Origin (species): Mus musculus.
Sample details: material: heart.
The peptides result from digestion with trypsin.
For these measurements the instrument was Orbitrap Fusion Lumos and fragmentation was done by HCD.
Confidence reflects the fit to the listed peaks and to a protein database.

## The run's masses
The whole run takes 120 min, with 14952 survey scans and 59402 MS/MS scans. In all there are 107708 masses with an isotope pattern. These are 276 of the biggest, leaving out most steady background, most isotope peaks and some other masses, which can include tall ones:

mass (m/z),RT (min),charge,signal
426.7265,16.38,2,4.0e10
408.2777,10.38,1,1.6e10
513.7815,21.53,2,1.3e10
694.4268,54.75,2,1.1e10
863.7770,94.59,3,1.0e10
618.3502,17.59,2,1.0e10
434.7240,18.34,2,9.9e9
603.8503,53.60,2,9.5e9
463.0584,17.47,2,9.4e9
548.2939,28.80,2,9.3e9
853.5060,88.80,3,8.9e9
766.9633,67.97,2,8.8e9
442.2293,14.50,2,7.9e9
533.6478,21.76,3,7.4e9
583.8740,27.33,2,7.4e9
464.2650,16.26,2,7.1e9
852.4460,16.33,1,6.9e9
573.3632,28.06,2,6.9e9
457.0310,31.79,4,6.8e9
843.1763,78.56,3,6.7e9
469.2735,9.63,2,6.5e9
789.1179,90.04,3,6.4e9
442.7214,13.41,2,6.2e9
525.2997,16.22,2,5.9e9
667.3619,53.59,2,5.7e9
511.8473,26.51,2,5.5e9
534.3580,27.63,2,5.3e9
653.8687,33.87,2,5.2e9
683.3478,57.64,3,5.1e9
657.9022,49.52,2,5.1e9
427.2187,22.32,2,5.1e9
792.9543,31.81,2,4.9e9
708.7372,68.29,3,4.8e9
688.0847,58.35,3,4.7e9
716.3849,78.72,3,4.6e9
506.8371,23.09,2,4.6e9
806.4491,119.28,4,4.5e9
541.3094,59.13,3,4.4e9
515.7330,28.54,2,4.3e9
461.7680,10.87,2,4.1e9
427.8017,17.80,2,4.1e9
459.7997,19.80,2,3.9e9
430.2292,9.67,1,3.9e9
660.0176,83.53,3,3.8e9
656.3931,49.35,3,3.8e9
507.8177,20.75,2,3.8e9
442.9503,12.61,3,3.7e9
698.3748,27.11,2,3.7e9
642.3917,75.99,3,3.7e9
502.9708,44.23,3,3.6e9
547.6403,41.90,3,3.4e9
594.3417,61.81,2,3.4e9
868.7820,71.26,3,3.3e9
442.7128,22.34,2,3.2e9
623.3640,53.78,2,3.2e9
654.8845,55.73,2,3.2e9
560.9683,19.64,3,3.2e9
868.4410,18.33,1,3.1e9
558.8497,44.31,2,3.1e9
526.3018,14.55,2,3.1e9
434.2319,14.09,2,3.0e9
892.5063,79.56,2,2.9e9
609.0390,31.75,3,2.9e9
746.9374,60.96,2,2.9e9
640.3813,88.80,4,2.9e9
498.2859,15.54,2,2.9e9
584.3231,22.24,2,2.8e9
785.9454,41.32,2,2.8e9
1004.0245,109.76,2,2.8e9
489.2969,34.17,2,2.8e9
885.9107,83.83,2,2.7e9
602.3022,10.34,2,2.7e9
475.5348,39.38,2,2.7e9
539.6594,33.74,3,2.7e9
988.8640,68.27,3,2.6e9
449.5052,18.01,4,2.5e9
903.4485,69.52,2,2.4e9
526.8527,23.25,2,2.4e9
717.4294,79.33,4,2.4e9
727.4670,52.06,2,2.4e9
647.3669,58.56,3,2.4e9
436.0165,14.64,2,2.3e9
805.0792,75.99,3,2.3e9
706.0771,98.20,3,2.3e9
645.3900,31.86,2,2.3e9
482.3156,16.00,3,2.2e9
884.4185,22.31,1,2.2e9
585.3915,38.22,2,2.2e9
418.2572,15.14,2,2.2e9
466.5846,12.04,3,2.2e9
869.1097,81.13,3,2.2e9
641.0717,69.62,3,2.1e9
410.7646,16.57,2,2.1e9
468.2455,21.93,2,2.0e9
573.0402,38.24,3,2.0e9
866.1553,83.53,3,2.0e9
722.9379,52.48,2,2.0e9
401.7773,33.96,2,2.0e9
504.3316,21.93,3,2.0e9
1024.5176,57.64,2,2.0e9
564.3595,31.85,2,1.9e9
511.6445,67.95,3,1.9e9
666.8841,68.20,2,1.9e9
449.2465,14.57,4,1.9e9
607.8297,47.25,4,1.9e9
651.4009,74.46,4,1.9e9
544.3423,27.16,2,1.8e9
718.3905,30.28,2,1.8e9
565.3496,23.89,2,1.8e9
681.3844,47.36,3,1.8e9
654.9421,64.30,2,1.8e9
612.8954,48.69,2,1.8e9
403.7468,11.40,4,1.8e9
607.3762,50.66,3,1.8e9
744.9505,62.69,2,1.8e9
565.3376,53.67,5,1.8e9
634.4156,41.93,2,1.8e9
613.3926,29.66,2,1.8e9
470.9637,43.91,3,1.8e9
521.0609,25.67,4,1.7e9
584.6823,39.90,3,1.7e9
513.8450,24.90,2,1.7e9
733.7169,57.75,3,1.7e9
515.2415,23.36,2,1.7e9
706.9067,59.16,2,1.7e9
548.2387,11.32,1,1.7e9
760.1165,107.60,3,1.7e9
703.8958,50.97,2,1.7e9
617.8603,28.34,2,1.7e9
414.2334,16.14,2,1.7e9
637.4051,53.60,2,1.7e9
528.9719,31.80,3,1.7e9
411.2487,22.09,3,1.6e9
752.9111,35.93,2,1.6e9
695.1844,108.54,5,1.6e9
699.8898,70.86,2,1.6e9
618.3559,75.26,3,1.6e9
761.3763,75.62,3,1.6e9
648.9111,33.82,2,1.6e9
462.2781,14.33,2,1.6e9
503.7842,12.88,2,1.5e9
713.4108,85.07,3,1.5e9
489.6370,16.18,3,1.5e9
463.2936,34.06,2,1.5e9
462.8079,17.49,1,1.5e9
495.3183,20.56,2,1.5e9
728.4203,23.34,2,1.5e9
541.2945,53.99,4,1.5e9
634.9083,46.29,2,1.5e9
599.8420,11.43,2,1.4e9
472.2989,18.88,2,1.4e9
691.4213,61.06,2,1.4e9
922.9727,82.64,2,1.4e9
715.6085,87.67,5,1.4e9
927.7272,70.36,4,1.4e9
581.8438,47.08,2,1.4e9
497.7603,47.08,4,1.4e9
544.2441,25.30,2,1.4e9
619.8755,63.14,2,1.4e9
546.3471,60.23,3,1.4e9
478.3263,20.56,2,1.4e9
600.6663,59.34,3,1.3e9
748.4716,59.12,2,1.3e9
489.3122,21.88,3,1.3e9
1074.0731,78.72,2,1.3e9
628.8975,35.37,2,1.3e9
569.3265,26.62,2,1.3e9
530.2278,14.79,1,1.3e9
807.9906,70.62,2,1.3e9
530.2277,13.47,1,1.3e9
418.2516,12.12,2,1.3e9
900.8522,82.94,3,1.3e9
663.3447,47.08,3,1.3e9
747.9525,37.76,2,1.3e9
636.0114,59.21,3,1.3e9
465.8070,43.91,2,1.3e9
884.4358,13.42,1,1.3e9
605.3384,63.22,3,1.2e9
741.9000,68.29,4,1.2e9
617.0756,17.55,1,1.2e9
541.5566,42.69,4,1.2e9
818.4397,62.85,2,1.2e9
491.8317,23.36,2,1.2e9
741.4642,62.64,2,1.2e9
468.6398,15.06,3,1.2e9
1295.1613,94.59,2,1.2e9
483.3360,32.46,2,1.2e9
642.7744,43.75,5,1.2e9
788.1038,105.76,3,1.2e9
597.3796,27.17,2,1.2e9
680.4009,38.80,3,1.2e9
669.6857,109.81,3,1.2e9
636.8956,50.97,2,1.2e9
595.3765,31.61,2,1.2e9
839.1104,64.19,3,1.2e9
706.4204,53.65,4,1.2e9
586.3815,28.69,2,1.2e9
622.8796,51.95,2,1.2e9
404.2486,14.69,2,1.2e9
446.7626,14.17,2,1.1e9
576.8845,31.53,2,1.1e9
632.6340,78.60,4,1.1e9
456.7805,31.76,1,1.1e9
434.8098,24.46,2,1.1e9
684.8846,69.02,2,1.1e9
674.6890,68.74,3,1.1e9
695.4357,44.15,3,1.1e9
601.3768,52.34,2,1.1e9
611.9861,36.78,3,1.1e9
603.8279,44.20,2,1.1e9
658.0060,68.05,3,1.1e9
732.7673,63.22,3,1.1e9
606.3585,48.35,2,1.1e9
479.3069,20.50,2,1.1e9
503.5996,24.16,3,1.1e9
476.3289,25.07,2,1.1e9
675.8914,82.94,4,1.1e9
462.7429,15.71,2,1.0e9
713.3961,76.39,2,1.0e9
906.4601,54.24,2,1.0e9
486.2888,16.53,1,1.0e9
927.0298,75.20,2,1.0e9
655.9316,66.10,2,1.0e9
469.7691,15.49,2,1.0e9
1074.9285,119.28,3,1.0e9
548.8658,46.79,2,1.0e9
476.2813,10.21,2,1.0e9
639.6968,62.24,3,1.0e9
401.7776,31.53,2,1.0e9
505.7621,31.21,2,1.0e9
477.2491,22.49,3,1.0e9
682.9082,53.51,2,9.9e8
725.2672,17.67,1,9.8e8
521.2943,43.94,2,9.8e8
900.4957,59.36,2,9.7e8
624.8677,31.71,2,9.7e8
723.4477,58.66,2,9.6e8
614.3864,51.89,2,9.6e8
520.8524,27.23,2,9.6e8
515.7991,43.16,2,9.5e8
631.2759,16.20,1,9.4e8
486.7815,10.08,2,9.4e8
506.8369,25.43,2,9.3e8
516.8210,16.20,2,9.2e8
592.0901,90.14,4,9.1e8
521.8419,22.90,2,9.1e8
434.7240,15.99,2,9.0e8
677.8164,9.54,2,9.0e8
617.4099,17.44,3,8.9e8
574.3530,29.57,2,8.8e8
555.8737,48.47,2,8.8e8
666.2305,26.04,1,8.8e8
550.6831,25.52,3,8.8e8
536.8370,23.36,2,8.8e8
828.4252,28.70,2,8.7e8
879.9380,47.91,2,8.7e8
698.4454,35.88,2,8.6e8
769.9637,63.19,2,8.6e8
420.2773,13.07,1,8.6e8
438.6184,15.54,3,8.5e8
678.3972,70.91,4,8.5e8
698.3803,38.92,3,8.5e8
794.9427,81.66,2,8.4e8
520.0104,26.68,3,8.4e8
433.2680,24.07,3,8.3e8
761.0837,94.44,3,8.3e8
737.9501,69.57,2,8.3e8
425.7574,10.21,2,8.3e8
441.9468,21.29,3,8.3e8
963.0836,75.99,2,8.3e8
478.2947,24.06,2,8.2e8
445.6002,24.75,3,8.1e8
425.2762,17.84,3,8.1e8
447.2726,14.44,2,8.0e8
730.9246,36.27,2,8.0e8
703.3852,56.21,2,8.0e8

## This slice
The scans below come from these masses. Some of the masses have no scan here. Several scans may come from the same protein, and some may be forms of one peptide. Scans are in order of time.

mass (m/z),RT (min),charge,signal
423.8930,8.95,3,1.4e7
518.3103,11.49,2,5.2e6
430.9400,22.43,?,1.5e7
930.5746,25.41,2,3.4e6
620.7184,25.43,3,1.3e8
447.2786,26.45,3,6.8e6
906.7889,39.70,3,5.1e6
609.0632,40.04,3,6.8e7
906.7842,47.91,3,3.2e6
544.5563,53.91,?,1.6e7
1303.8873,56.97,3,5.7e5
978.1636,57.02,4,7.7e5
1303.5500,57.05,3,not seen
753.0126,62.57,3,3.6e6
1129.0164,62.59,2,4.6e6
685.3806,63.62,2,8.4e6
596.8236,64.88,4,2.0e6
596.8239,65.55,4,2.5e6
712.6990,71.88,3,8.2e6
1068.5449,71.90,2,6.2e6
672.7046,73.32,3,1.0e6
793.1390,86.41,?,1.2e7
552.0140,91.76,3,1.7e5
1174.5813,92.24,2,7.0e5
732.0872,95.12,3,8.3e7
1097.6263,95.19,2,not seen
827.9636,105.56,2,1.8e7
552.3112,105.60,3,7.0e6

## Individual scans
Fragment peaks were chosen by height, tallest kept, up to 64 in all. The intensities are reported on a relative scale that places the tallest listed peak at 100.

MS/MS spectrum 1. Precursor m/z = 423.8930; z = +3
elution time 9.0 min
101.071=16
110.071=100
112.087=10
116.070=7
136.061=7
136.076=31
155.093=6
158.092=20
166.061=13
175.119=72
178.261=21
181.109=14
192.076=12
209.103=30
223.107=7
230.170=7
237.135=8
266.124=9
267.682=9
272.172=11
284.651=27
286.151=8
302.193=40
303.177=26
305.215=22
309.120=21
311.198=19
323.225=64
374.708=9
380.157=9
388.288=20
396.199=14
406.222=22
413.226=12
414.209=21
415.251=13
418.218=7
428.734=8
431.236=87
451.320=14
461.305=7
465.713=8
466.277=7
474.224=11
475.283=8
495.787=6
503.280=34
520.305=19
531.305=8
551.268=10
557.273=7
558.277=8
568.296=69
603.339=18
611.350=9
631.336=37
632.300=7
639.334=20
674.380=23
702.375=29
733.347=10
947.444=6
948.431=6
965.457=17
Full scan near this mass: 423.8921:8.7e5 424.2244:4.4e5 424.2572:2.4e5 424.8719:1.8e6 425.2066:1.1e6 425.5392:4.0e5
Fragment annotation: 101.071 (Q immonium) | 110.071 (H immonium) | 112.087 (R-NH3 immonium) | 158.092 (y1-NH3) | 175.119 (y1) | 181.109 (internal-AH-CO) | 209.103 (internal-AH) | 266.124 (internal-HQ) | 284.651 (y4^2) | 286.151 (y2-NH3) | 303.177 (y2) | 305.215 (cleaved tag) | 413.226 (y3-H2O) | 414.209 (y3-NH3) | 418.218 (precursor-NH3^3) | 431.236 (y3) | 503.280 (b2-NH3) | 520.305 (b2) | 551.268 (y4-NH3) | 568.296 (y4) | 603.339 (a3) | 631.336 (b3) | 639.334 (y5) | 674.380 (a4) | 702.375 (b4)
Best candidate: (+304.21)-QSQ(-17.03)AHQQR
Assignment confidence: fair, 70%
Close rivals: (+304.21)-Q(-17.03)SQAHQQR (speculative, 5%)
The site of the modification is ambiguous.
Source protein: Laminin subunit alpha-2 (Lama2, Q60675), if the peptide is right

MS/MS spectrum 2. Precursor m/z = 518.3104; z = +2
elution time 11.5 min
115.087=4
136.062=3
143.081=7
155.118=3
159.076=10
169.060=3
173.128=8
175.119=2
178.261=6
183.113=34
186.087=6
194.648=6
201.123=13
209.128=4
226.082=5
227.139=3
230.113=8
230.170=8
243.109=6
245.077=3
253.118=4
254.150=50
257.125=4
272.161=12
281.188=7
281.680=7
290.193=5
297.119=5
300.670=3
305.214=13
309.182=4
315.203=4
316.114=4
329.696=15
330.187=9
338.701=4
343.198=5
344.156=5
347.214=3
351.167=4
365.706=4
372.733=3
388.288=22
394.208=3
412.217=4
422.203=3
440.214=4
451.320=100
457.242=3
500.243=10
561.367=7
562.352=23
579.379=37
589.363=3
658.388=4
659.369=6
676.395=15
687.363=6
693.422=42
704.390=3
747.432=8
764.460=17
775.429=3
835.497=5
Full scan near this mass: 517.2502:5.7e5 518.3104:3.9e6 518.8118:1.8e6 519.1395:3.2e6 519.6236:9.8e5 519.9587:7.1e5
Fragment annotation: 115.087 (internal-AA-CO) | 143.081 (internal-AA) | 159.076 (internal-SA) | 173.128 (a2) | 183.113 (b2-H2O) | 186.087 (internal-AN) | 201.123 (b2) | 230.113 (internal-SAA) | 243.109 (internal-NQ) | 254.150 (b3-H2O) | 257.125 (internal-AAN) | 272.161 (b3) | 305.214 (cleaved tag) | 315.203 (a4) | 343.198 (b4) | 344.156 (internal-SAAN) | 440.214 (b5-NH3) | 451.320 (y1) | 457.242 (b5) | 561.367 (y2-H2O) | 562.352 (y2-NH3) | 579.379 (y2) | 676.395 (y3-NH3) | 693.422 (y3) | 747.432 (y4-NH3) | 764.460 (y4) | 835.497 (y5)
Best candidate: LSAANQK(+304.21)
Assignment confidence: firm, 98%
Source protein: Laminin subunit alpha-2 (Lama2, Q60675) (or a close relative)

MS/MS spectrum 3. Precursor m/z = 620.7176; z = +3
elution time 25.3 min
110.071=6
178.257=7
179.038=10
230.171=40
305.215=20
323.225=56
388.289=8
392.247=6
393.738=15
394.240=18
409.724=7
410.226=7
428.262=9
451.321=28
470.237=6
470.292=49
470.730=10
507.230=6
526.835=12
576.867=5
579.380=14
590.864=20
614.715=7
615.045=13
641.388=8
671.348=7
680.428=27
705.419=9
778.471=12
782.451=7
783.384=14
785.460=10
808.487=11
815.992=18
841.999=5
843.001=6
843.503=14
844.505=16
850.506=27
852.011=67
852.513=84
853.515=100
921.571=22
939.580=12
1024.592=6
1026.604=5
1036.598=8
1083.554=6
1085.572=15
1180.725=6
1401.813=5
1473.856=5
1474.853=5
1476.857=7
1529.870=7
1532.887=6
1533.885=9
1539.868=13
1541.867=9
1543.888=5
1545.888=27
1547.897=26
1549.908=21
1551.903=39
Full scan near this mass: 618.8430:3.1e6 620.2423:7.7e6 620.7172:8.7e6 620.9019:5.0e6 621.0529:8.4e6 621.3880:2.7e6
Fragment annotation: 305.215 (cleaved tag) | 392.247 (b1) | 451.321 (y1) | 470.292 (b3^2) | 526.835 (b4^2) | 579.380 (y2) | 590.864 (b5^2) | 614.715 (precursor-H2O^3) | 615.045 (precursor-NH3^3) | 641.388 (b6^2) | 680.428 (y3) | 705.419 (b7^2) | 808.487 (y4) | 921.571 (y5) | 939.580 (b3) | 1036.598 (y6) | 1180.725 (b5)
Best candidate: (+304.21)-SK(+304.21)DLQTQK(+304.21)
Assignment confidence: firm, 99%
Source protein: Laminin subunit alpha-2 (Lama2, Q60675)

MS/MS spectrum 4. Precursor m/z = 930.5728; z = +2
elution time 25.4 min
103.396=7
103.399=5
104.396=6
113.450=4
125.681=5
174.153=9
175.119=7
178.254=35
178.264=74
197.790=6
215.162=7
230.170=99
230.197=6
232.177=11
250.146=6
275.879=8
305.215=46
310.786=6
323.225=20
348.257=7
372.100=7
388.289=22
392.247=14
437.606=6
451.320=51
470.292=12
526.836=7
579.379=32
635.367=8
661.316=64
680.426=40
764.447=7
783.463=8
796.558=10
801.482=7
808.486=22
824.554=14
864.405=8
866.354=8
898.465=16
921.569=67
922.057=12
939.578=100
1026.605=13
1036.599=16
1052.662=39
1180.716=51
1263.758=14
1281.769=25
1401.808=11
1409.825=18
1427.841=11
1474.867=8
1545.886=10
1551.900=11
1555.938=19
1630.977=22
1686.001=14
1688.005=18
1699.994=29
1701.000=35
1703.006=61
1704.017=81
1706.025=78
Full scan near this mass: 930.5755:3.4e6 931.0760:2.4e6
The same neutral mass as scan 3, at another charge and at about the same time. The peaks in common include that scan's b4^2, b5, y1, y2, y3, y4, y5 and y6.
Fragment annotation: 305.215 (cleaved tag) | 392.247 (b1) | 451.320 (y1) | 526.836 (b4^2) | 579.379 (y2) | 680.426 (y3) | 796.558 (a2) | 808.486 (y4) | 824.554 (b2) | 921.569 (y5) | 922.057 (precursor-NH3^2) | 939.578 (b3) | 1036.599 (y6) | 1052.662 (b4) | 1180.716 (b5) | 1263.758 (b6-H2O) | 1281.769 (b6) | 1409.825 (b7)
Best candidate: (+304.21)-SK(+304.21)DLQTQK(+304.21)
Assignment confidence: firm, 99%
Source protein: Laminin subunit alpha-2 (Lama2, Q60675)

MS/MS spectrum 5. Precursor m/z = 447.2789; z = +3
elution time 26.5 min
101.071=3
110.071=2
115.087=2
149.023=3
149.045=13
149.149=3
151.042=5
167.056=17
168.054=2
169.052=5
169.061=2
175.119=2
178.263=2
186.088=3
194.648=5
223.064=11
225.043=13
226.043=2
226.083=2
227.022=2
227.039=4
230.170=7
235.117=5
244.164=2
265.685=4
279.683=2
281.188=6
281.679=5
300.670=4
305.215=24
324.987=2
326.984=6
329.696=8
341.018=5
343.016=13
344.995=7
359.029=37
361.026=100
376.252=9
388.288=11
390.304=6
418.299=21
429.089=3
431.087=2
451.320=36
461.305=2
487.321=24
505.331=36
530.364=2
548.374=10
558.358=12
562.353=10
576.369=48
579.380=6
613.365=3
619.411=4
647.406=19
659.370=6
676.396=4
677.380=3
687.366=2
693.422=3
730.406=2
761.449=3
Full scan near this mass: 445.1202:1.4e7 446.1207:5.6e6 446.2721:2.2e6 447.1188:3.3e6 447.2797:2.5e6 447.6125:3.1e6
Relative to scan 2, this peptide measures about 304.21 Da heavier. Recurring here: that scan's y1, y2 and y3. Moved by the same mass: scan 2's b2 to 505.331, b3 to 576.369, b4 to 647.406, b5 to 761.449.
Fragment annotation: 101.071 (Q immonium) | 281.679 (y2-NH3^2) | 305.215 (cleaved tag) | 390.304 (a1) | 418.299 (b1) | 451.320 (y1) | 487.321 (b2-H2O) | 505.331 (b2) | 548.374 (a3) | 558.358 (b3-H2O) | 562.353 (y2-NH3) | 576.369 (b3) | 579.380 (y2) | 619.411 (a4) | 647.406 (b4) | 676.396 (y3-NH3) | 693.422 (y3) | 761.449 (b5)
Best candidate: (+304.21)-LSAANQK(+304.21)
Assignment confidence: firm, 98%
Source protein: Laminin subunit alpha-2 (Lama2, Q60675) (or a close relative)

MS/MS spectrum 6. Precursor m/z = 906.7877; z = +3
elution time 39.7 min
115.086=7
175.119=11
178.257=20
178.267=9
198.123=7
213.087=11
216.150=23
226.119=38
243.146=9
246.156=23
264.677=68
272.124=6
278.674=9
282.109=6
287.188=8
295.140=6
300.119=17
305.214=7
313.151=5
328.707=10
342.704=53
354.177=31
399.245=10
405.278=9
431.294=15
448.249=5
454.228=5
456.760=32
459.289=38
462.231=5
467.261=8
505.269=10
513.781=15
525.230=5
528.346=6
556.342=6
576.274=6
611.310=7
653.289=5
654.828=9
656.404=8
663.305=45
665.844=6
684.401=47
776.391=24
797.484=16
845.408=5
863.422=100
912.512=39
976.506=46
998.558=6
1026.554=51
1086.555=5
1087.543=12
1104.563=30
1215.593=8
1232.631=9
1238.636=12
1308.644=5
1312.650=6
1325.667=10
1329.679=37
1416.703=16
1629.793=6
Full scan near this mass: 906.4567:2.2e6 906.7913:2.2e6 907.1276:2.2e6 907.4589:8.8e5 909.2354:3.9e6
Fragment annotation: 175.119 (y1) | 246.156 (y2) | 282.109 (internal-PDS-H2O) | 295.140 (internal-SPQ-H2O) | 300.119 (internal-PDS) | 305.214 (cleaved tag) | 313.151 (internal-SPQ) | 354.177 (internal-PQQ) | 454.228 (internal-PQLD) | 459.289 (b2-CH4SO) | 462.231 (y4) | 467.261 (internal-PQQI) | 525.230 (internal-PDSPQ) | 556.342 (b3-CH4SO) | 576.274 (y5) | 653.289 (internal-PDSPQQ) | 663.305 (y6) | 684.401 (b4-CH4SO) | 776.391 (y7) | 797.484 (b5-CH4SO) | 845.408 (y8-H2O) | 863.422 (y8) | 912.512 (b6-CH4SO) | 976.506 (b6) | 1026.554 (b7-CH4SO) | 1086.555 (y10-H2O) | 1087.543 (y10-NH3) | 1104.563 (y10) | 1215.593 (y11-NH3) | 1232.631 (y11) | 1238.636 (b9-CH4SO) | 1312.650 (y12-NH3) | 1325.667 (b10-CH4SO) | 1329.679 (y12) | 1416.703 (y13)
Best candidate: (+304.21)-M(+15.99)APQLDNPDSPQQISISNSEAR
Assignment confidence: firm, 99%
Source protein: Laminin subunit alpha-2 (Lama2, Q60675)

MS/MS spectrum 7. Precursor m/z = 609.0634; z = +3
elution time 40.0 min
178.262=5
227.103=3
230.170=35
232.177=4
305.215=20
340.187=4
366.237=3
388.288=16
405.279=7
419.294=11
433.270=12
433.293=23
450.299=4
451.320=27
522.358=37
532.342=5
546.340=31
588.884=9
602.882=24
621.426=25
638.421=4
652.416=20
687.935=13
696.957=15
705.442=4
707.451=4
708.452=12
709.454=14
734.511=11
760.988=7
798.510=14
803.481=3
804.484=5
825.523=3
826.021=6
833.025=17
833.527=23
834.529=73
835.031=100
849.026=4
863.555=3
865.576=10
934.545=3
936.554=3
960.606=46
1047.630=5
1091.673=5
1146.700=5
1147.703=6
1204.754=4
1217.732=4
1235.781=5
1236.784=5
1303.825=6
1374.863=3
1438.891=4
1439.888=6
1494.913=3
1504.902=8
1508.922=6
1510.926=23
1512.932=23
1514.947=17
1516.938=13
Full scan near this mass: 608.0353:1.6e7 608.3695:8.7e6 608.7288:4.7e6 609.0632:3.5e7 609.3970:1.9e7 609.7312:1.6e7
Fragment annotation: 305.215 (cleaved tag) | 340.187 (internal-PEI) | 405.279 (a1) | 433.270 (b1) | 433.293 (b2^2) | 451.320 (y1) | 522.358 (y2) | 546.340 (b4^2) | 602.882 (b5^2) | 621.426 (y3) | 652.416 (b6^2) | 687.935 (b7^2) | 696.957 (y7^2) | 734.511 (y4) | 863.555 (y5) | 865.576 (b2) | 960.606 (y6) | 1091.673 (b4) | 1204.754 (b5) | 1303.825 (b6) | 1374.863 (b7)
Best candidate: (+304.21)-QK(+304.21)PEIVAK(+304.21)
Assignment confidence: firm, 99%
Source protein: Laminin subunit alpha-2 (Lama2, Q60675)

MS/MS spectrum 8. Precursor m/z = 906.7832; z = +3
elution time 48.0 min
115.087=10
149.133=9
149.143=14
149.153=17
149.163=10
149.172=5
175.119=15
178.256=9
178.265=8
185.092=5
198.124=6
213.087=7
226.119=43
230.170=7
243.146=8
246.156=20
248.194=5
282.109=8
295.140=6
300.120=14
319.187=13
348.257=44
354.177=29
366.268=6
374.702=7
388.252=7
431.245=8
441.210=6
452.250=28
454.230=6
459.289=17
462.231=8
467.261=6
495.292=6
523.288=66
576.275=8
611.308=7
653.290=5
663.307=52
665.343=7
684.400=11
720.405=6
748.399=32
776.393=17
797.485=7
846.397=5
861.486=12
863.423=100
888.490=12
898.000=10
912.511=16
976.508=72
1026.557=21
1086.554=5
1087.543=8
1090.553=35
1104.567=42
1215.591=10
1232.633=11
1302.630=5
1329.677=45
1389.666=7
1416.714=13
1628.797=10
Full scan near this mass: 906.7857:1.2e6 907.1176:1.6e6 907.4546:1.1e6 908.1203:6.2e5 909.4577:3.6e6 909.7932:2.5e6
Same precursor as scan 6, but 8 min later. The peaks in common include scan 6's y5, y6, y7, y8, y10, y11, y12 and y13.
Fragment annotation: 175.119 (y1) | 185.092 (internal-SP) | 198.124 (internal-PQ-CO) | 213.087 (internal-PD) | 226.119 (internal-PQ) | 246.156 (y2) | 282.109 (internal-PDS-H2O) | 300.120 (internal-PDS) | 354.177 (internal-PQQ) | 441.210 (internal-SPQQ) | 452.250 (b1) | 454.230 (internal-PQLD) | 459.289 (b2-CH4SO) | 462.231 (y4) | 467.261 (internal-PQQI) | 495.292 (a2) | 523.288 (b2) | 576.275 (y5) | 653.290 (internal-PDSPQQ) | 663.307 (y6) | 665.343 (y12^2) | 684.400 (b4-CH4SO) | 720.405 (a4) | 748.399 (b4) | 776.393 (y7) | 797.485 (b5-CH4SO) | 846.397 (y8-NH3) | 861.486 (b5) | 863.423 (y8) | 912.511 (b6-CH4SO) | 976.508 (b6) | 1026.557 (b7-CH4SO) | 1086.554 (y10-H2O) | 1087.543 (y10-NH3) | 1090.553 (b7) | 1104.567 (y10) | 1215.591 (y11-NH3) | 1232.633 (y11) | 1302.630 (b9) | 1329.677 (y12) | 1389.666 (b10) | 1416.714 (y13) | 1628.797 (y15)
Best candidate: (+304.21)-M(+15.99)APQLDNPDSPQQISISNSEAR
Assignment confidence: firm, 99%
Source protein: Laminin subunit alpha-2 (Lama2, Q60675)

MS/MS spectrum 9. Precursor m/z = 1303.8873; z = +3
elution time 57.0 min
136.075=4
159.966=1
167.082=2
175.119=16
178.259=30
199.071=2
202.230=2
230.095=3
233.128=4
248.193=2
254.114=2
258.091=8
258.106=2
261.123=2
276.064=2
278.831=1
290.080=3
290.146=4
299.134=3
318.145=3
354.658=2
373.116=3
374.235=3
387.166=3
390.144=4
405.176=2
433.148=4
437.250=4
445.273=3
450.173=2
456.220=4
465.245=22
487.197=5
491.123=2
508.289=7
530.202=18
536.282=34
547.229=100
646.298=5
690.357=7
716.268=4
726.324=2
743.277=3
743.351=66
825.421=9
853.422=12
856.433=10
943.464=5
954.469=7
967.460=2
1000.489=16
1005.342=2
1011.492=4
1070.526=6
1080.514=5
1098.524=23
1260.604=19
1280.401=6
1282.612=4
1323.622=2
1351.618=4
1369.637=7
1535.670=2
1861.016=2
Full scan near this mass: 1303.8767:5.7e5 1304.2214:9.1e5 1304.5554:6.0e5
Fragment annotation: 136.075 (Y immonium) | 175.119 (y1) | 230.095 (internal-PC(+57.02)-CO) | 233.128 (internal-PY-CO) | 258.091 (internal-PC(+57.02)) | 261.123 (internal-PY) | 276.064 (internal-C(+57.02)D) | 290.080 (internal-EC(+57.02)) | 290.146 (y2) | 299.134 (internal-SPGG) | 318.145 (internal-PGY) | 373.116 (internal-C(+57.02)DP) | 405.176 (internal-PYGS) | 433.148 (y3-NH3) | 437.250 (a1) | 450.173 (y3) | 465.245 (b1) | 508.289 (a2) | 530.202 (y4-NH3) | 536.282 (b2) | 547.229 (y4) | 646.298 (y5) | 690.357 (b4) | 726.324 (y6-NH3) | 743.351 (y6) | 825.421 (a5) | 853.422 (b5) | 856.433 (y7) | 943.464 (y8) | 954.469 (b6) | 1000.489 (y9) | 1011.492 (b7) | 1070.526 (a8) | 1080.514 (b8-H2O) | 1098.524 (b8) | 1260.604 (y11) | 1282.612 (b10) | 1351.618 (b11-H2O) | 1369.637 (b11) | 1535.670 (y13)
Best candidate: (+304.21)-C(+57.02)APGYTGSPSSPGGSC(+57.02)QEC(+57.02)EC(+57.02)DPYGSLPVPC(+57.02)DR selected as M+1
Assignment confidence: firm, 98%
Source protein: Laminin subunit alpha-2 (Lama2, Q60675)

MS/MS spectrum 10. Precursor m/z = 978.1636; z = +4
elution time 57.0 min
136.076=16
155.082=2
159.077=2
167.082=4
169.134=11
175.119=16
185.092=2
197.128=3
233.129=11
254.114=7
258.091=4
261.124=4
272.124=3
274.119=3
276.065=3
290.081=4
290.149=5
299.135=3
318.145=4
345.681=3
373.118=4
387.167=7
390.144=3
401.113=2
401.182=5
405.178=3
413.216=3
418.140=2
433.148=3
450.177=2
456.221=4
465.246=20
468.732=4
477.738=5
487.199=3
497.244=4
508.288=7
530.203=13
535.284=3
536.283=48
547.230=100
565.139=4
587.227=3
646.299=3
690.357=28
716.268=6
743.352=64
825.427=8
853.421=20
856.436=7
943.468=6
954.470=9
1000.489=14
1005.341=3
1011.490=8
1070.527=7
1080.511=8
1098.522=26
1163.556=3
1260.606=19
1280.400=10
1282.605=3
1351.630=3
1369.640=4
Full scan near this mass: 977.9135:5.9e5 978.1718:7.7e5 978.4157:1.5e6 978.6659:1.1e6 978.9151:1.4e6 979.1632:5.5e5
Fragment annotation: 136.076 (Y immonium) | 155.082 (internal-PG) | 159.077 (internal-TG) | 167.082 (internal-SP-H2O) | 169.134 (internal-PV-CO) | 175.119 (y1) | 185.092 (internal-SP) | 197.128 (internal-PV) | 233.129 (internal-PY-CO) | 254.114 (internal-SPS-H2O) | 258.091 (internal-PC(+57.02)) | 261.124 (internal-PY) | 272.124 (internal-SPS) | 274.119 (y4^2) | 276.065 (internal-C(+57.02)D) | 290.081 (internal-EC(+57.02)) | 290.149 (y2) | 299.135 (internal-SPGG) | 318.145 (internal-PGY) | 373.118 (internal-C(+57.02)DP) | 405.178 (internal-PYGS) | 418.140 (internal-C(+57.02)QE) | 433.148 (y3-NH3) | 450.177 (y3) | 465.246 (b1) | 508.288 (a2) | 530.203 (y4-NH3) | 536.283 (b2) | 547.230 (y4) | 565.139 (internal-C(+57.02)EC(+57.02)D) | 587.227 (internal-PGGSC(+57.02)Q) | 646.299 (y5) | 690.357 (b4) | 743.352 (y6) | 825.427 (a5) | 853.421 (b5) | 856.436 (y7) | 943.468 (y8) | 954.470 (b6) | 1000.489 (y9) | 1011.490 (b7) | 1070.527 (a8) | 1080.511 (b8-H2O) | 1098.522 (b8) | 1163.556 (y10) | 1260.606 (y11) | 1282.605 (b10) | 1351.630 (b11-H2O) | 1369.640 (b11)
Best candidate: (+304.21)-C(+57.02)APGYTGSPSSPGGSC(+57.02)QEC(+57.02)EC(+57.02)DPYGSLPVPC(+57.02)DR selected as M+1
Assignment confidence: firm, 98%
Source protein: Laminin subunit alpha-2 (Lama2, Q60675)

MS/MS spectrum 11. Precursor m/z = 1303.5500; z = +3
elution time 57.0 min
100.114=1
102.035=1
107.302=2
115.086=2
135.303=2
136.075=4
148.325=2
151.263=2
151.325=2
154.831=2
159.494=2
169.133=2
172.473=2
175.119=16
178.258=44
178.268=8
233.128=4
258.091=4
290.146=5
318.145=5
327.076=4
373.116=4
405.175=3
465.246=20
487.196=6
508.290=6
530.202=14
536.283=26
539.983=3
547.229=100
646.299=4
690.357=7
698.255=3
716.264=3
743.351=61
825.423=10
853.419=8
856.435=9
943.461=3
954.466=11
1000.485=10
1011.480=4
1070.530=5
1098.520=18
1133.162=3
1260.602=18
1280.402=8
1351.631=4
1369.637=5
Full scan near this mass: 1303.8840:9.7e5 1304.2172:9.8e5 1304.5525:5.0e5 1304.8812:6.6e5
Fragment annotation: 136.075 (Y immonium) | 175.119 (y1) | 258.091 (internal-PC(+57.02)) | 290.146 (y2) | 318.145 (internal-PGY) | 373.116 (internal-C(+57.02)DP) | 405.175 (internal-PYGS) | 465.246 (b1) | 508.290 (a2) | 530.202 (y4-NH3) | 536.283 (b2) | 547.229 (y4) | 646.299 (y5) | 690.357 (b4) | 743.351 (y6) | 825.423 (a5) | 853.419 (b5) | 856.435 (y7) | 943.461 (y8) | 954.466 (b6) | 1000.485 (y9) | 1011.480 (b7) | 1070.530 (a8) | 1098.520 (b8) | 1260.602 (y11) | 1351.631 (b11-H2O) | 1369.637 (b11)
Best candidate: (+304.21)-C(+57.02)APGYTGSPSSPGGSC(+57.02)QEC(+57.02)EC(+57.02)DPYGSLPVPC(+57.02)DR
Assignment confidence: firm, 99%
Source protein: Laminin subunit alpha-2 (Lama2, Q60675)

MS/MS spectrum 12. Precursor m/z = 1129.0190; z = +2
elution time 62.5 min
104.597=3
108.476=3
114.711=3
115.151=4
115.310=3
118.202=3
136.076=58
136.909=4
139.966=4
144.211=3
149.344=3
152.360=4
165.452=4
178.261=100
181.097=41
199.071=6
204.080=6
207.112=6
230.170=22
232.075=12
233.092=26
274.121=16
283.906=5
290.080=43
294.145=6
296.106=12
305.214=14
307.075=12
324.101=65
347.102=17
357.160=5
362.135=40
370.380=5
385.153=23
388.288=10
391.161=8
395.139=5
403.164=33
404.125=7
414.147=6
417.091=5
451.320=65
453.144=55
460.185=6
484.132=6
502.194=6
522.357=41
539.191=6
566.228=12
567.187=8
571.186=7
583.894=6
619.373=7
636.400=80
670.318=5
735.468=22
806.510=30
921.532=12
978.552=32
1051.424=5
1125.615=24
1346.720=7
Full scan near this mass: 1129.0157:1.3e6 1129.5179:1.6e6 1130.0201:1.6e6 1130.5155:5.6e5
Fragment annotation: 136.076 (Y immonium) | 204.080 (internal-C(+57.02)A-CO) | 232.075 (internal-C(+57.02)A) | 274.121 (internal-LC(+57.02)) | 290.080 (internal-C(+57.02)E) | 296.106 (a2) | 305.214 (cleaved tag) | 324.101 (b2) | 347.102 (internal-C(+57.02)AD) | 385.153 (internal-C(+57.02)EL-H2O) | 391.161 (internal-FGDA) | 403.164 (internal-C(+57.02)EL) | 404.125 (internal-C(+57.02)ADG) | 451.320 (y1) | 453.144 (b3) | 460.185 (internal-LC(+57.02)AD) | 522.357 (y2) | 566.228 (b4) | 619.373 (y3-NH3) | 636.400 (y3) | 735.468 (y4) | 806.510 (y5) | 921.532 (y6) | 978.552 (y7) | 1125.615 (y8)
Best candidate: YC(+57.02)ELC(+57.02)ADGYFGDAVNAK(+304.21)
Assignment confidence: firm, 99%
Source protein: Laminin subunit alpha-2 (Lama2, Q60675)

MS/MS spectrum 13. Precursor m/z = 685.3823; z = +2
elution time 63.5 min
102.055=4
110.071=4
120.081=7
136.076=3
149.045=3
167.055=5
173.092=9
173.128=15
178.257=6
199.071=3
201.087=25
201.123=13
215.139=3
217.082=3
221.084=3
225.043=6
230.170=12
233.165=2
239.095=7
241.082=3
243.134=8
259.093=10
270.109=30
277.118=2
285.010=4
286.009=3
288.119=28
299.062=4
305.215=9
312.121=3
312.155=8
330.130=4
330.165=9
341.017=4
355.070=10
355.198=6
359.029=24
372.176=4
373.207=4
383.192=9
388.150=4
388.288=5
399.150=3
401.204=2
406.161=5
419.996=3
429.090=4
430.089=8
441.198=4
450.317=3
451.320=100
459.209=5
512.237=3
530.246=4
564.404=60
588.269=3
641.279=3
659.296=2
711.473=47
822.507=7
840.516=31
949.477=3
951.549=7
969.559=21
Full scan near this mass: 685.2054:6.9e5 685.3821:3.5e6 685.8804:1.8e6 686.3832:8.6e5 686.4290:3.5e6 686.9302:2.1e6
Fragment annotation: 102.055 (E immonium) | 120.081 (F immonium) | 173.092 (a2) | 173.128 (internal-SL-CO) | 199.071 (internal-ES-H2O) | 201.087 (b2) | 201.123 (internal-SL) | 215.139 (internal-LE-CO) | 217.082 (internal-ES) | 241.082 (internal-EE-H2O) | 243.134 (internal-LE) | 259.093 (internal-EE) | 270.109 (b3-H2O) | 277.118 (internal-EF) | 288.119 (b3) | 305.215 (cleaved tag) | 312.155 (internal-ESL-H2O) | 330.165 (internal-ESL) | 372.176 (internal-LEE) | 373.207 (a4) | 383.192 (b4-H2O) | 388.150 (internal-EEF-H2O) | 401.204 (b4) | 406.161 (internal-EEF) | 451.320 (y1) | 459.209 (internal-ESLE) | 512.237 (b5-H2O) | 530.246 (b5) | 564.404 (y2) | 641.279 (b6-H2O) | 711.473 (y3) | 822.507 (y4-H2O) | 840.516 (y4) | 951.549 (y5-H2O) | 969.559 (y5)
Best candidate: AESLEEFIK(+304.21)
Assignment confidence: firm, 99%
Source protein: Laminin subunit alpha-2 (Lama2, Q60675)

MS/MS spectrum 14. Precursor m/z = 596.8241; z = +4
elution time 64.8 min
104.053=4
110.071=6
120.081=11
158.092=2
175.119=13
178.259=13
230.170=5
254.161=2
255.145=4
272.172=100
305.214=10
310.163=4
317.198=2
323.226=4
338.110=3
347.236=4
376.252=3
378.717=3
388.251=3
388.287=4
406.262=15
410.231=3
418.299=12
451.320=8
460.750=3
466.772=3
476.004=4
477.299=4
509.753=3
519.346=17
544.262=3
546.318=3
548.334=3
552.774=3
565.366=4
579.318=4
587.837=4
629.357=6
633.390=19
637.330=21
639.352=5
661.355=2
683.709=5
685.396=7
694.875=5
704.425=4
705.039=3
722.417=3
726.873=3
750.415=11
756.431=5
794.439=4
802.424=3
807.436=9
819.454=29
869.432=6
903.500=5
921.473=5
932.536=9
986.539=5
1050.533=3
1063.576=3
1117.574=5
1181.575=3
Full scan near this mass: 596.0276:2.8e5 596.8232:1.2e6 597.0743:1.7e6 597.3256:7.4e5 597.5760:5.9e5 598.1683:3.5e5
Fragment annotation: 104.053 (M immonium) | 110.071 (H immonium) | 120.081 (F immonium) | 158.092 (y1-NH3) | 175.119 (y1) | 254.161 (y2-H2O) | 255.145 (y2-NH3) | 272.172 (y2) | 305.214 (cleaved tag) | 406.262 (b1) | 519.346 (b2) | 548.334 (internal-K(+304.21)D) | 579.318 (y7-NH3^2) | 587.837 (y7^2) | 629.357 (y8-CH4SO^2) | 633.390 (b3) | 661.355 (y8^2) | 685.396 (internal-HK(+304.21)D) | 694.875 (y9-CH4SO^2) | 704.425 (b4) | 705.039 (b13^3) | 726.873 (y9^2) | 756.431 (internal-AHK(+304.21)D) | 802.424 (b5-NH3) | 819.454 (b5) | 932.536 (b6) | 1063.576 (b7)
Best candidate: (+304.21)-TLNADLMM(+15.99)FAHK(+304.21)DPR
Assignment confidence: firm, 98%
Source protein: Laminin subunit alpha-2 (Lama2, Q60675)

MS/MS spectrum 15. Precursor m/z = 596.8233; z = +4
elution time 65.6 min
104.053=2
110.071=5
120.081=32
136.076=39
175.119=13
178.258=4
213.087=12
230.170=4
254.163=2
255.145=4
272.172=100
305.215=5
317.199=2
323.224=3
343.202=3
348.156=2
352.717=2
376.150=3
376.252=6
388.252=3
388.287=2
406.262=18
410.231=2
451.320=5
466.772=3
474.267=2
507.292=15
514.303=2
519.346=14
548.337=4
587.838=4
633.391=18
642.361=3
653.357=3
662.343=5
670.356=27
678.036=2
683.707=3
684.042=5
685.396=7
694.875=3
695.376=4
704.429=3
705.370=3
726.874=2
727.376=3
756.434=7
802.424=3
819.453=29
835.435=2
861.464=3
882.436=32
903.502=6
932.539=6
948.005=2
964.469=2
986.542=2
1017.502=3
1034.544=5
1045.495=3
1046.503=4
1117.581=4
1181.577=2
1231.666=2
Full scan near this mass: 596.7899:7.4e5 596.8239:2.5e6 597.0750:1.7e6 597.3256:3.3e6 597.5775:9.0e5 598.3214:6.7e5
Same precursor as scan 14. A modification may sit on another residue here, which would move the fragments between the two sites. The peaks in common include that scan's b3, b4, b5, b6, y1, y2, y7^2 and y9^2.
Fragment annotation: 104.053 (M immonium) | 110.071 (H immonium) | 120.081 (F immonium) | 175.119 (y1) | 213.087 (internal-DP) | 254.163 (y2-H2O) | 255.145 (y2-NH3) | 272.172 (y2) | 305.215 (cleaved tag) | 343.202 (y6^3) | 406.262 (b1) | 514.303 (y6^2) | 519.346 (b2) | 548.337 (internal-K(+304.21)D) | 587.838 (y7^2) | 633.391 (b3) | 653.357 (y8^2) | 685.396 (internal-HK(+304.21)D) | 694.875 (y9-CH4SO^2) | 695.376 (y9-CH4SO^2+i) | 704.429 (b4) | 726.874 (y9^2) | 727.376 (y9^2+i) | 756.434 (internal-AHK(+304.21)D) | 802.424 (b5-NH3) | 819.453 (b5) | 932.539 (b6)
Best candidate: (+304.21)-TLNADLM(+15.99)MFAHK(+304.21)DPR
Assignment confidence: good, 90%
Close rivals: (+304.21)-TLNADLMM(+15.99)FAHK(+304.21)DPR (speculative, 10%)
The site of the modification is ambiguous.
Source protein: Laminin subunit alpha-2 (Lama2, Q60675)

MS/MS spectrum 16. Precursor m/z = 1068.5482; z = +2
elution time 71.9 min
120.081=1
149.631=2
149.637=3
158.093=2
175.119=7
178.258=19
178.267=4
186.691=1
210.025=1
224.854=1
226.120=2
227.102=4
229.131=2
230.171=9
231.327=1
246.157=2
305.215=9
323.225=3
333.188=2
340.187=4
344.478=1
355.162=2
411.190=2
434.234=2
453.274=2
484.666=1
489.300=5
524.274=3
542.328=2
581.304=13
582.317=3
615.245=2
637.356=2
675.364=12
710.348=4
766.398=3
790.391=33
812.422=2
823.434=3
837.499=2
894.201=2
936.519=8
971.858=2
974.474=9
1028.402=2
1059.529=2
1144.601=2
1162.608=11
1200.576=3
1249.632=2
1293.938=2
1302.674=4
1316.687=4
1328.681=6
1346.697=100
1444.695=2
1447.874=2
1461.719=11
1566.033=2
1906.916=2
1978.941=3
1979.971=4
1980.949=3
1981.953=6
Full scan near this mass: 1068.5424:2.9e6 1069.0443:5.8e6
Fragment annotation: 120.081 (F immonium) | 158.093 (y1-NH3) | 175.119 (y1) | 227.102 (internal-PE) | 229.131 (y2-NH3) | 246.157 (y2) | 305.215 (cleaved tag) | 333.188 (y3) | 340.187 (internal-PEL) | 411.190 (internal-PSPE) | 434.234 (y4) | 453.274 (internal-PELL) | 489.300 (b2) | 524.274 (y9-H2O^2) | 542.328 (b3-H2O) | 581.304 (y5) | 582.317 (internal-PELLE) | 637.356 (internal-PSPELL) | 675.364 (b4) | 710.348 (y6) | 790.391 (b5) | 823.434 (y7) | 936.519 (y8) | 974.474 (b7) | 1059.529 (precursor-H2O^2) | 1144.601 (y10-H2O) | 1162.608 (y10) | 1200.576 (b9) | 1249.632 (y11) | 1328.681 (y12-H2O) | 1346.697 (y12) | 1444.695 (y13-NH3) | 1461.719 (y13)
Best candidate: (+304.21)-PSADDPSPELLEFTSAR
Assignment confidence: firm, 99%
Source protein: Laminin subunit alpha-2 (Lama2, Q60675)

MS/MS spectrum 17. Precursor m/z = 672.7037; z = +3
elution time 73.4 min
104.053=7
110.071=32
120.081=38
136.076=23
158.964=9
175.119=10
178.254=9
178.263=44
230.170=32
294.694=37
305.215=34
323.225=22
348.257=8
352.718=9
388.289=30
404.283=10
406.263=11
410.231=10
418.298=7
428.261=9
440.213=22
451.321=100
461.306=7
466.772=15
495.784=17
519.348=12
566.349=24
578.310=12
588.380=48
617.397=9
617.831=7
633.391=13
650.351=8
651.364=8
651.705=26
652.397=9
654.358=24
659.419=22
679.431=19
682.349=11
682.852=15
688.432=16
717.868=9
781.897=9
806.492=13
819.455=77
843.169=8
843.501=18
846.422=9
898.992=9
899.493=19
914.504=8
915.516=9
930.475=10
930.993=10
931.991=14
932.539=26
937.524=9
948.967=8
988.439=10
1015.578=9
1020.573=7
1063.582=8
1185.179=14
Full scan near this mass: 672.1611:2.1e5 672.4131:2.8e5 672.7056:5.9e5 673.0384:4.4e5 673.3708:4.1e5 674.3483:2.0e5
Against scan 15, this peptide measures about 368.17 Da lighter. Recurring here: that scan's b1, b2, b3, b5 and b6.
Fragment annotation: 104.053 (M immonium) | 110.071 (H immonium) | 120.081 (F immonium) | 294.694 (y2^2) | 305.215 (cleaved tag) | 406.263 (b1) | 451.321 (y1) | 519.348 (b2) | 588.380 (y2) | 633.391 (b3) | 659.419 (y3) | 806.492 (y4) | 819.455 (b5) | 915.516 (b6-NH3) | 932.539 (b6) | 937.524 (y5) | 1015.578 (b7-CH4SO)
Best candidate: (+304.21)-TLNADLM(+15.99)MFAHK(+304.21)
Assignment confidence: tentative, 50%
Close rivals: (+304.21)-TLNADLMM(+15.99)FAHK(+304.21) (tentative, 45%)
The site of the modification is ambiguous.
Source protein: Laminin subunit alpha-2 (Lama2, Q60675)

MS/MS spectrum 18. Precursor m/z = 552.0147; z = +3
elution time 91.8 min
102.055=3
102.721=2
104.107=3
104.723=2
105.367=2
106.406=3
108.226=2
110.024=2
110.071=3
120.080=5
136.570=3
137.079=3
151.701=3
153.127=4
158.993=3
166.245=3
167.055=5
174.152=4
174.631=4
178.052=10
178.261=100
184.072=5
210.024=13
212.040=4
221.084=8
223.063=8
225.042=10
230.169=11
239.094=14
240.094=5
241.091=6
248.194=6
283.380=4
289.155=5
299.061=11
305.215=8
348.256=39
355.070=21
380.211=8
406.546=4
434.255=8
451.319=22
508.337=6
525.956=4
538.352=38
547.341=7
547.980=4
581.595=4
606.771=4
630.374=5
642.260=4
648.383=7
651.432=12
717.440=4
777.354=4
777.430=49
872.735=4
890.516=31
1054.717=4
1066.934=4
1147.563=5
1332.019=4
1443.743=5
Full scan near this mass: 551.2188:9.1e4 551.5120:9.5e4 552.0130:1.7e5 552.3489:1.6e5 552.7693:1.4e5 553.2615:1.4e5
Fragment annotation: 102.055 (E immonium) | 305.215 (cleaved tag) | 434.255 (b1) | 451.319 (y1) | 538.352 (y2) | 547.341 (b2) | 630.374 (b3-H2O) | 648.383 (b3) | 651.432 (y3) | 777.430 (b4) | 890.516 (b5)
Best candidate: (+304.21)-ELTELLLSK(+304.21)
Assignment confidence: firm, 99%
Source protein: Sterile alpha motif domain-containing protein 9-like (Samd9l, Q69Z37)

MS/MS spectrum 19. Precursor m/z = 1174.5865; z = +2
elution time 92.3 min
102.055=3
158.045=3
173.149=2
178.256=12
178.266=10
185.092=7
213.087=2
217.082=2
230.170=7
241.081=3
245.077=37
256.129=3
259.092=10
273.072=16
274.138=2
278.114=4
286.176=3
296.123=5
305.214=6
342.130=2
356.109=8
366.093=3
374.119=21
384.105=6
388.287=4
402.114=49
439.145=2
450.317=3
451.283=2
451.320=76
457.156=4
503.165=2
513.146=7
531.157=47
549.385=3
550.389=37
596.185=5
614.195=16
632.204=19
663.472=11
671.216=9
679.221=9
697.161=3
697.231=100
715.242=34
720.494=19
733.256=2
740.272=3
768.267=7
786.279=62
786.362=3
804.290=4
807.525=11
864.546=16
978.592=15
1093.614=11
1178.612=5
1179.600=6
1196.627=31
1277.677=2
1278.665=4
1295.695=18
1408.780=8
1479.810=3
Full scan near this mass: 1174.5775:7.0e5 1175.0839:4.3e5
Fragment annotation: none made
Best candidate: no confident match

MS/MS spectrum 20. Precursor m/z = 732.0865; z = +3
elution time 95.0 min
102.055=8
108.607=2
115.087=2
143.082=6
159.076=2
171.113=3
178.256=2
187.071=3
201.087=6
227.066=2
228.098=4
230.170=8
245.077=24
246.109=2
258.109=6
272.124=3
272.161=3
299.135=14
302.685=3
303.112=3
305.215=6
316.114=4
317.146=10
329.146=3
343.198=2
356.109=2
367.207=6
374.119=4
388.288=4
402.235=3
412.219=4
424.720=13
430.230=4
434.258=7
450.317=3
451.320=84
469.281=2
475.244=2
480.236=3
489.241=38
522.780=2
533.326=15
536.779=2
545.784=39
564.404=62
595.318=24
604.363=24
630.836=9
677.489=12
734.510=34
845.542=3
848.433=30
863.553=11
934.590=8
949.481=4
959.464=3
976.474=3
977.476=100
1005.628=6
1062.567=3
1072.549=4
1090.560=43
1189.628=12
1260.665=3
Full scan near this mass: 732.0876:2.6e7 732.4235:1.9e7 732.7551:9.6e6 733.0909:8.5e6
Fragment annotation: 102.055 (E immonium) | 115.087 (internal-AA-CO) | 143.082 (internal-AA) | 159.076 (internal-EG-CO) | 171.113 (internal-VA) | 187.071 (internal-EG) | 201.087 (internal-AE) | 227.066 (internal-ED-H2O) | 245.077 (internal-ED) | 258.109 (internal-AEG) | 272.124 (internal-AAE) | 305.215 (cleaved tag) | 316.114 (internal-AED) | 329.146 (internal-AAEG) | 356.109 (internal-EDE-H2O) | 374.119 (internal-EDE) | 434.258 (b1) | 451.320 (y1) | 533.326 (b2) | 564.404 (y2) | 604.363 (b3) | 677.489 (y3) | 734.510 (y4) | 845.542 (y5-H2O) | 848.433 (b5) | 863.553 (y5) | 934.590 (y6) | 949.481 (a6) | 959.464 (b6-H2O) | 977.476 (b6) | 1005.628 (y7) | 1062.567 (a7) | 1072.549 (b7-H2O) | 1090.560 (b7) | 1189.628 (b8) | 1260.665 (b9)
Best candidate: (+304.21)-EVAEDELVAAEGLLK(+304.21)
Assignment confidence: firm, 99%
Source protein: Laminin subunit alpha-2 (Lama2, Q60675)

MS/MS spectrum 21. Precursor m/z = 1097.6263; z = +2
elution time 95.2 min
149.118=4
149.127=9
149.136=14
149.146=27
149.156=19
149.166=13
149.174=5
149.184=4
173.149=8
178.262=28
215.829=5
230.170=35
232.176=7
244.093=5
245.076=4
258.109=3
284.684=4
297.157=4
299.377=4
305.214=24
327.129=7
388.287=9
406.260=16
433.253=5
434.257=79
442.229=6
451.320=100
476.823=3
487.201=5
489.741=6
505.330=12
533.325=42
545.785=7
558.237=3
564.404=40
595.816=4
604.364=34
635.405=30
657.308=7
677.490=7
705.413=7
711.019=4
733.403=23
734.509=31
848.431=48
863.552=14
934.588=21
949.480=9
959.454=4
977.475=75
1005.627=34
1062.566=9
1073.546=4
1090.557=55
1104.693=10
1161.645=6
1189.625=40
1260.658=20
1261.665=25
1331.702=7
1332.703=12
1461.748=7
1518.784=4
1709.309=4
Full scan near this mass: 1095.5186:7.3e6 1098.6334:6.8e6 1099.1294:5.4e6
Same neutral mass as scan 20, at another charge and at about the same time. The peaks in common include scan 20's b9, y1, y2, y3, y4, y5, y6 and y7.
Fragment annotation: 245.076 (internal-ED) | 258.109 (internal-AEG) | 305.214 (cleaved tag) | 406.260 (a1) | 434.257 (b1) | 451.320 (y1) | 487.201 (internal-EDEL) | 505.330 (a2) | 533.325 (b2) | 564.404 (y2) | 604.364 (b3) | 677.490 (y3) | 705.413 (a4) | 733.403 (b4) | 734.509 (y4) | 848.431 (b5) | 863.552 (y5) | 934.588 (y6) | 949.480 (a6) | 959.454 (b6-H2O) | 977.475 (b6) | 1005.627 (y7) | 1062.566 (a7) | 1090.557 (b7) | 1104.693 (y8) | 1189.625 (b8) | 1260.658 (b9) | 1261.665 (b9+i) | 1331.702 (b10) | 1332.703 (b10+i)
Best candidate: (+304.21)-EVAEDELVAAEGLLK(+304.21)
Assignment confidence: firm, 99%
Source protein: Laminin subunit alpha-2 (Lama2, Q60675)

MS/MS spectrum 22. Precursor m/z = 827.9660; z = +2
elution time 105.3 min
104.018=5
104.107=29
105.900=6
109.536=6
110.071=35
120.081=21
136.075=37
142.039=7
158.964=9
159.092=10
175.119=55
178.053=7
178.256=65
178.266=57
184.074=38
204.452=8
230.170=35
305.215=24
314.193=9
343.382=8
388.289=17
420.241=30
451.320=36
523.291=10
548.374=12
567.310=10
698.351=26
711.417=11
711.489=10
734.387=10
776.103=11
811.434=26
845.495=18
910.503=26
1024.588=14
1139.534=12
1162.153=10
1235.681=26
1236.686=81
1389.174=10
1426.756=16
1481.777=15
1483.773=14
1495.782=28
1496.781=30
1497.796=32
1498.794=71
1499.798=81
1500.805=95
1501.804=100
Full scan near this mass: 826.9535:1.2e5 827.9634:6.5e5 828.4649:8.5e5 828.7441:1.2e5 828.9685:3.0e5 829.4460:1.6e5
Fragment annotation: 120.081 (F immonium) | 175.119 (y1) | 305.215 (cleaved tag) | 420.241 (b1) | 567.310 (b2) | 698.351 (b3) | 811.434 (b4) | 910.503 (b5) | 1235.681 (y10)
Best candidate: (+304.21)-DFMIVLTNLER
Assignment confidence: firm, 99%
Source protein: Laminin subunit alpha-2 (Lama2, Q60675)

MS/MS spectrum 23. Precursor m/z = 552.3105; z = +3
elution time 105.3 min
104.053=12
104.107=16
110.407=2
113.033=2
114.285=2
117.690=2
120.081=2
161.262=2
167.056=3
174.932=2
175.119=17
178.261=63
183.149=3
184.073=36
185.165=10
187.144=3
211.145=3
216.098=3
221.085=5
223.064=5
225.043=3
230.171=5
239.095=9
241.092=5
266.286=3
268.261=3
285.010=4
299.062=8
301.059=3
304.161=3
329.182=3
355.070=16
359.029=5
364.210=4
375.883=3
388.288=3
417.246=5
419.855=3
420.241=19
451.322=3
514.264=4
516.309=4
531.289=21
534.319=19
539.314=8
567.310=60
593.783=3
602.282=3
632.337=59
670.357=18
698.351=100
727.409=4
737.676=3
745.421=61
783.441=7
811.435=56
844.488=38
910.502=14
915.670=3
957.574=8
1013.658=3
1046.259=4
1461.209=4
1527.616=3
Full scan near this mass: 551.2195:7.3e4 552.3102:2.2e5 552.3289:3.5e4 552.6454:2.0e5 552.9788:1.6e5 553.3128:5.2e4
Same neutral mass as scan 22, in a different charge state and at about the same time. Recurring here: that scan's b1, b2, b3, b4, b5 and y1.
Fragment annotation: 104.053 (M immonium) | 120.081 (F immonium) | 175.119 (y1) | 216.098 (internal-TN) | 304.161 (y2) | 329.182 (internal-LTN) | 364.210 (y6-H2O^2) | 417.246 (y3) | 420.241 (b1) | 514.264 (y4-NH3) | 531.289 (y4) | 539.314 (a2) | 567.310 (b2) | 632.337 (y5) | 670.357 (a3) | 698.351 (b3) | 727.409 (y6-H2O) | 745.421 (y6) | 783.441 (a4) | 811.435 (b4) | 844.488 (y7) | 910.502 (b5) | 957.574 (y8)
Best candidate: (+304.21)-DFMIVLTNLER
Assignment confidence: firm, 99%
Source protein: Laminin subunit alpha-2 (Lama2, Q60675)

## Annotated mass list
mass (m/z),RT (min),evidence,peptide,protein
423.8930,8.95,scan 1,(+304.21)-QSQ(-17.03)AHQQR (uncertain),"Lama2, if the peptide is right"
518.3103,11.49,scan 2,LSAANQK(+304.21),Lama2 (or a close relative)
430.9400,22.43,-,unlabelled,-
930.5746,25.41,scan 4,(+304.21)-SK(+304.21)DLQTQK(+304.21),Lama2
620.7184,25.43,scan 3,(+304.21)-SK(+304.21)DLQTQK(+304.21),Lama2
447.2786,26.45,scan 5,(+304.21)-LSAANQK(+304.21),Lama2 (or a close relative)
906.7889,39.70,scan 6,(+304.21)-M(+15.99)APQLDNPDSPQQISISNSEAR,Lama2
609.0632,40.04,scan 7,(+304.21)-QK(+304.21)PEIVAK(+304.21),Lama2
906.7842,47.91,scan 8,(+304.21)-M(+15.99)APQLDNPDSPQQISISNSEAR,Lama2
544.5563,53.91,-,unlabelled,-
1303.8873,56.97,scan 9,(+304.21)-C(+57.02)APGYTGSPSSPGGSC(+57.02)QEC(+57.02)EC(+57.02)DPYGSLPVPC(+57.02)DR selected as M+1,Lama2
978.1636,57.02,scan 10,(+304.21)-C(+57.02)APGYTGSPSSPGGSC(+57.02)QEC(+57.02)EC(+57.02)DPYGSLPVPC(+57.02)DR selected as M+1,Lama2
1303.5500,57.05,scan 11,(+304.21)-C(+57.02)APGYTGSPSSPGGSC(+57.02)QEC(+57.02)EC(+57.02)DPYGSLPVPC(+57.02)DR,Lama2
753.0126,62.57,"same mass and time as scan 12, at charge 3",YC(+57.02)ELC(+57.02)ADGYFGDAVNAK(+304.21),Lama2
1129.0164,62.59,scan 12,YC(+57.02)ELC(+57.02)ADGYFGDAVNAK(+304.21),Lama2
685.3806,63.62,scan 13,AESLEEFIK(+304.21),Lama2
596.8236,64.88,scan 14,(+304.21)-TLNADLMM(+15.99)FAHK(+304.21)DPR,Lama2
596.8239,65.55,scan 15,(+304.21)-TLNADLM(+15.99)MFAHK(+304.21)DPR (site uncertain),Lama2
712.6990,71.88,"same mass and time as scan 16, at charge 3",(+304.21)-PSADDPSPELLEFTSAR,Lama2
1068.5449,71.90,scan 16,(+304.21)-PSADDPSPELLEFTSAR,Lama2
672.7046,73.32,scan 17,(+304.21)-TLNADLM(+15.99)MFAHK(+304.21) (site uncertain),Lama2
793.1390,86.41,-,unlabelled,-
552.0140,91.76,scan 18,(+304.21)-ELTELLLSK(+304.21),Samd9l
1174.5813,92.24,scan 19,unlabelled,-
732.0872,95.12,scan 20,(+304.21)-EVAEDELVAAEGLLK(+304.21),Lama2
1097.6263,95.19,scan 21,(+304.21)-EVAEDELVAAEGLLK(+304.21),Lama2
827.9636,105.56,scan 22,(+304.21)-DFMIVLTNLER,Lama2
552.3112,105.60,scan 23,(+304.21)-DFMIVLTNLER,Lama2

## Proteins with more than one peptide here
- Scans 2, 3, 4, 5, 6, 7, 8, 9, 10, 11, 12, 13, 14, 15, 16, 17, 20, 21, 22 and 23: 12 peptides of Laminin subunit alpha-2 (Lama2, Q60675). These scans cover residues 219-235, 246-260, 550-571, 669-679, 893-909, 1209-1216, 1505-1537, 1671-1679, 1726-1748 and 1799-1805 of its 3118 residues. 1 of the peptides could also come from a close relative. Scan 1 may belong here too.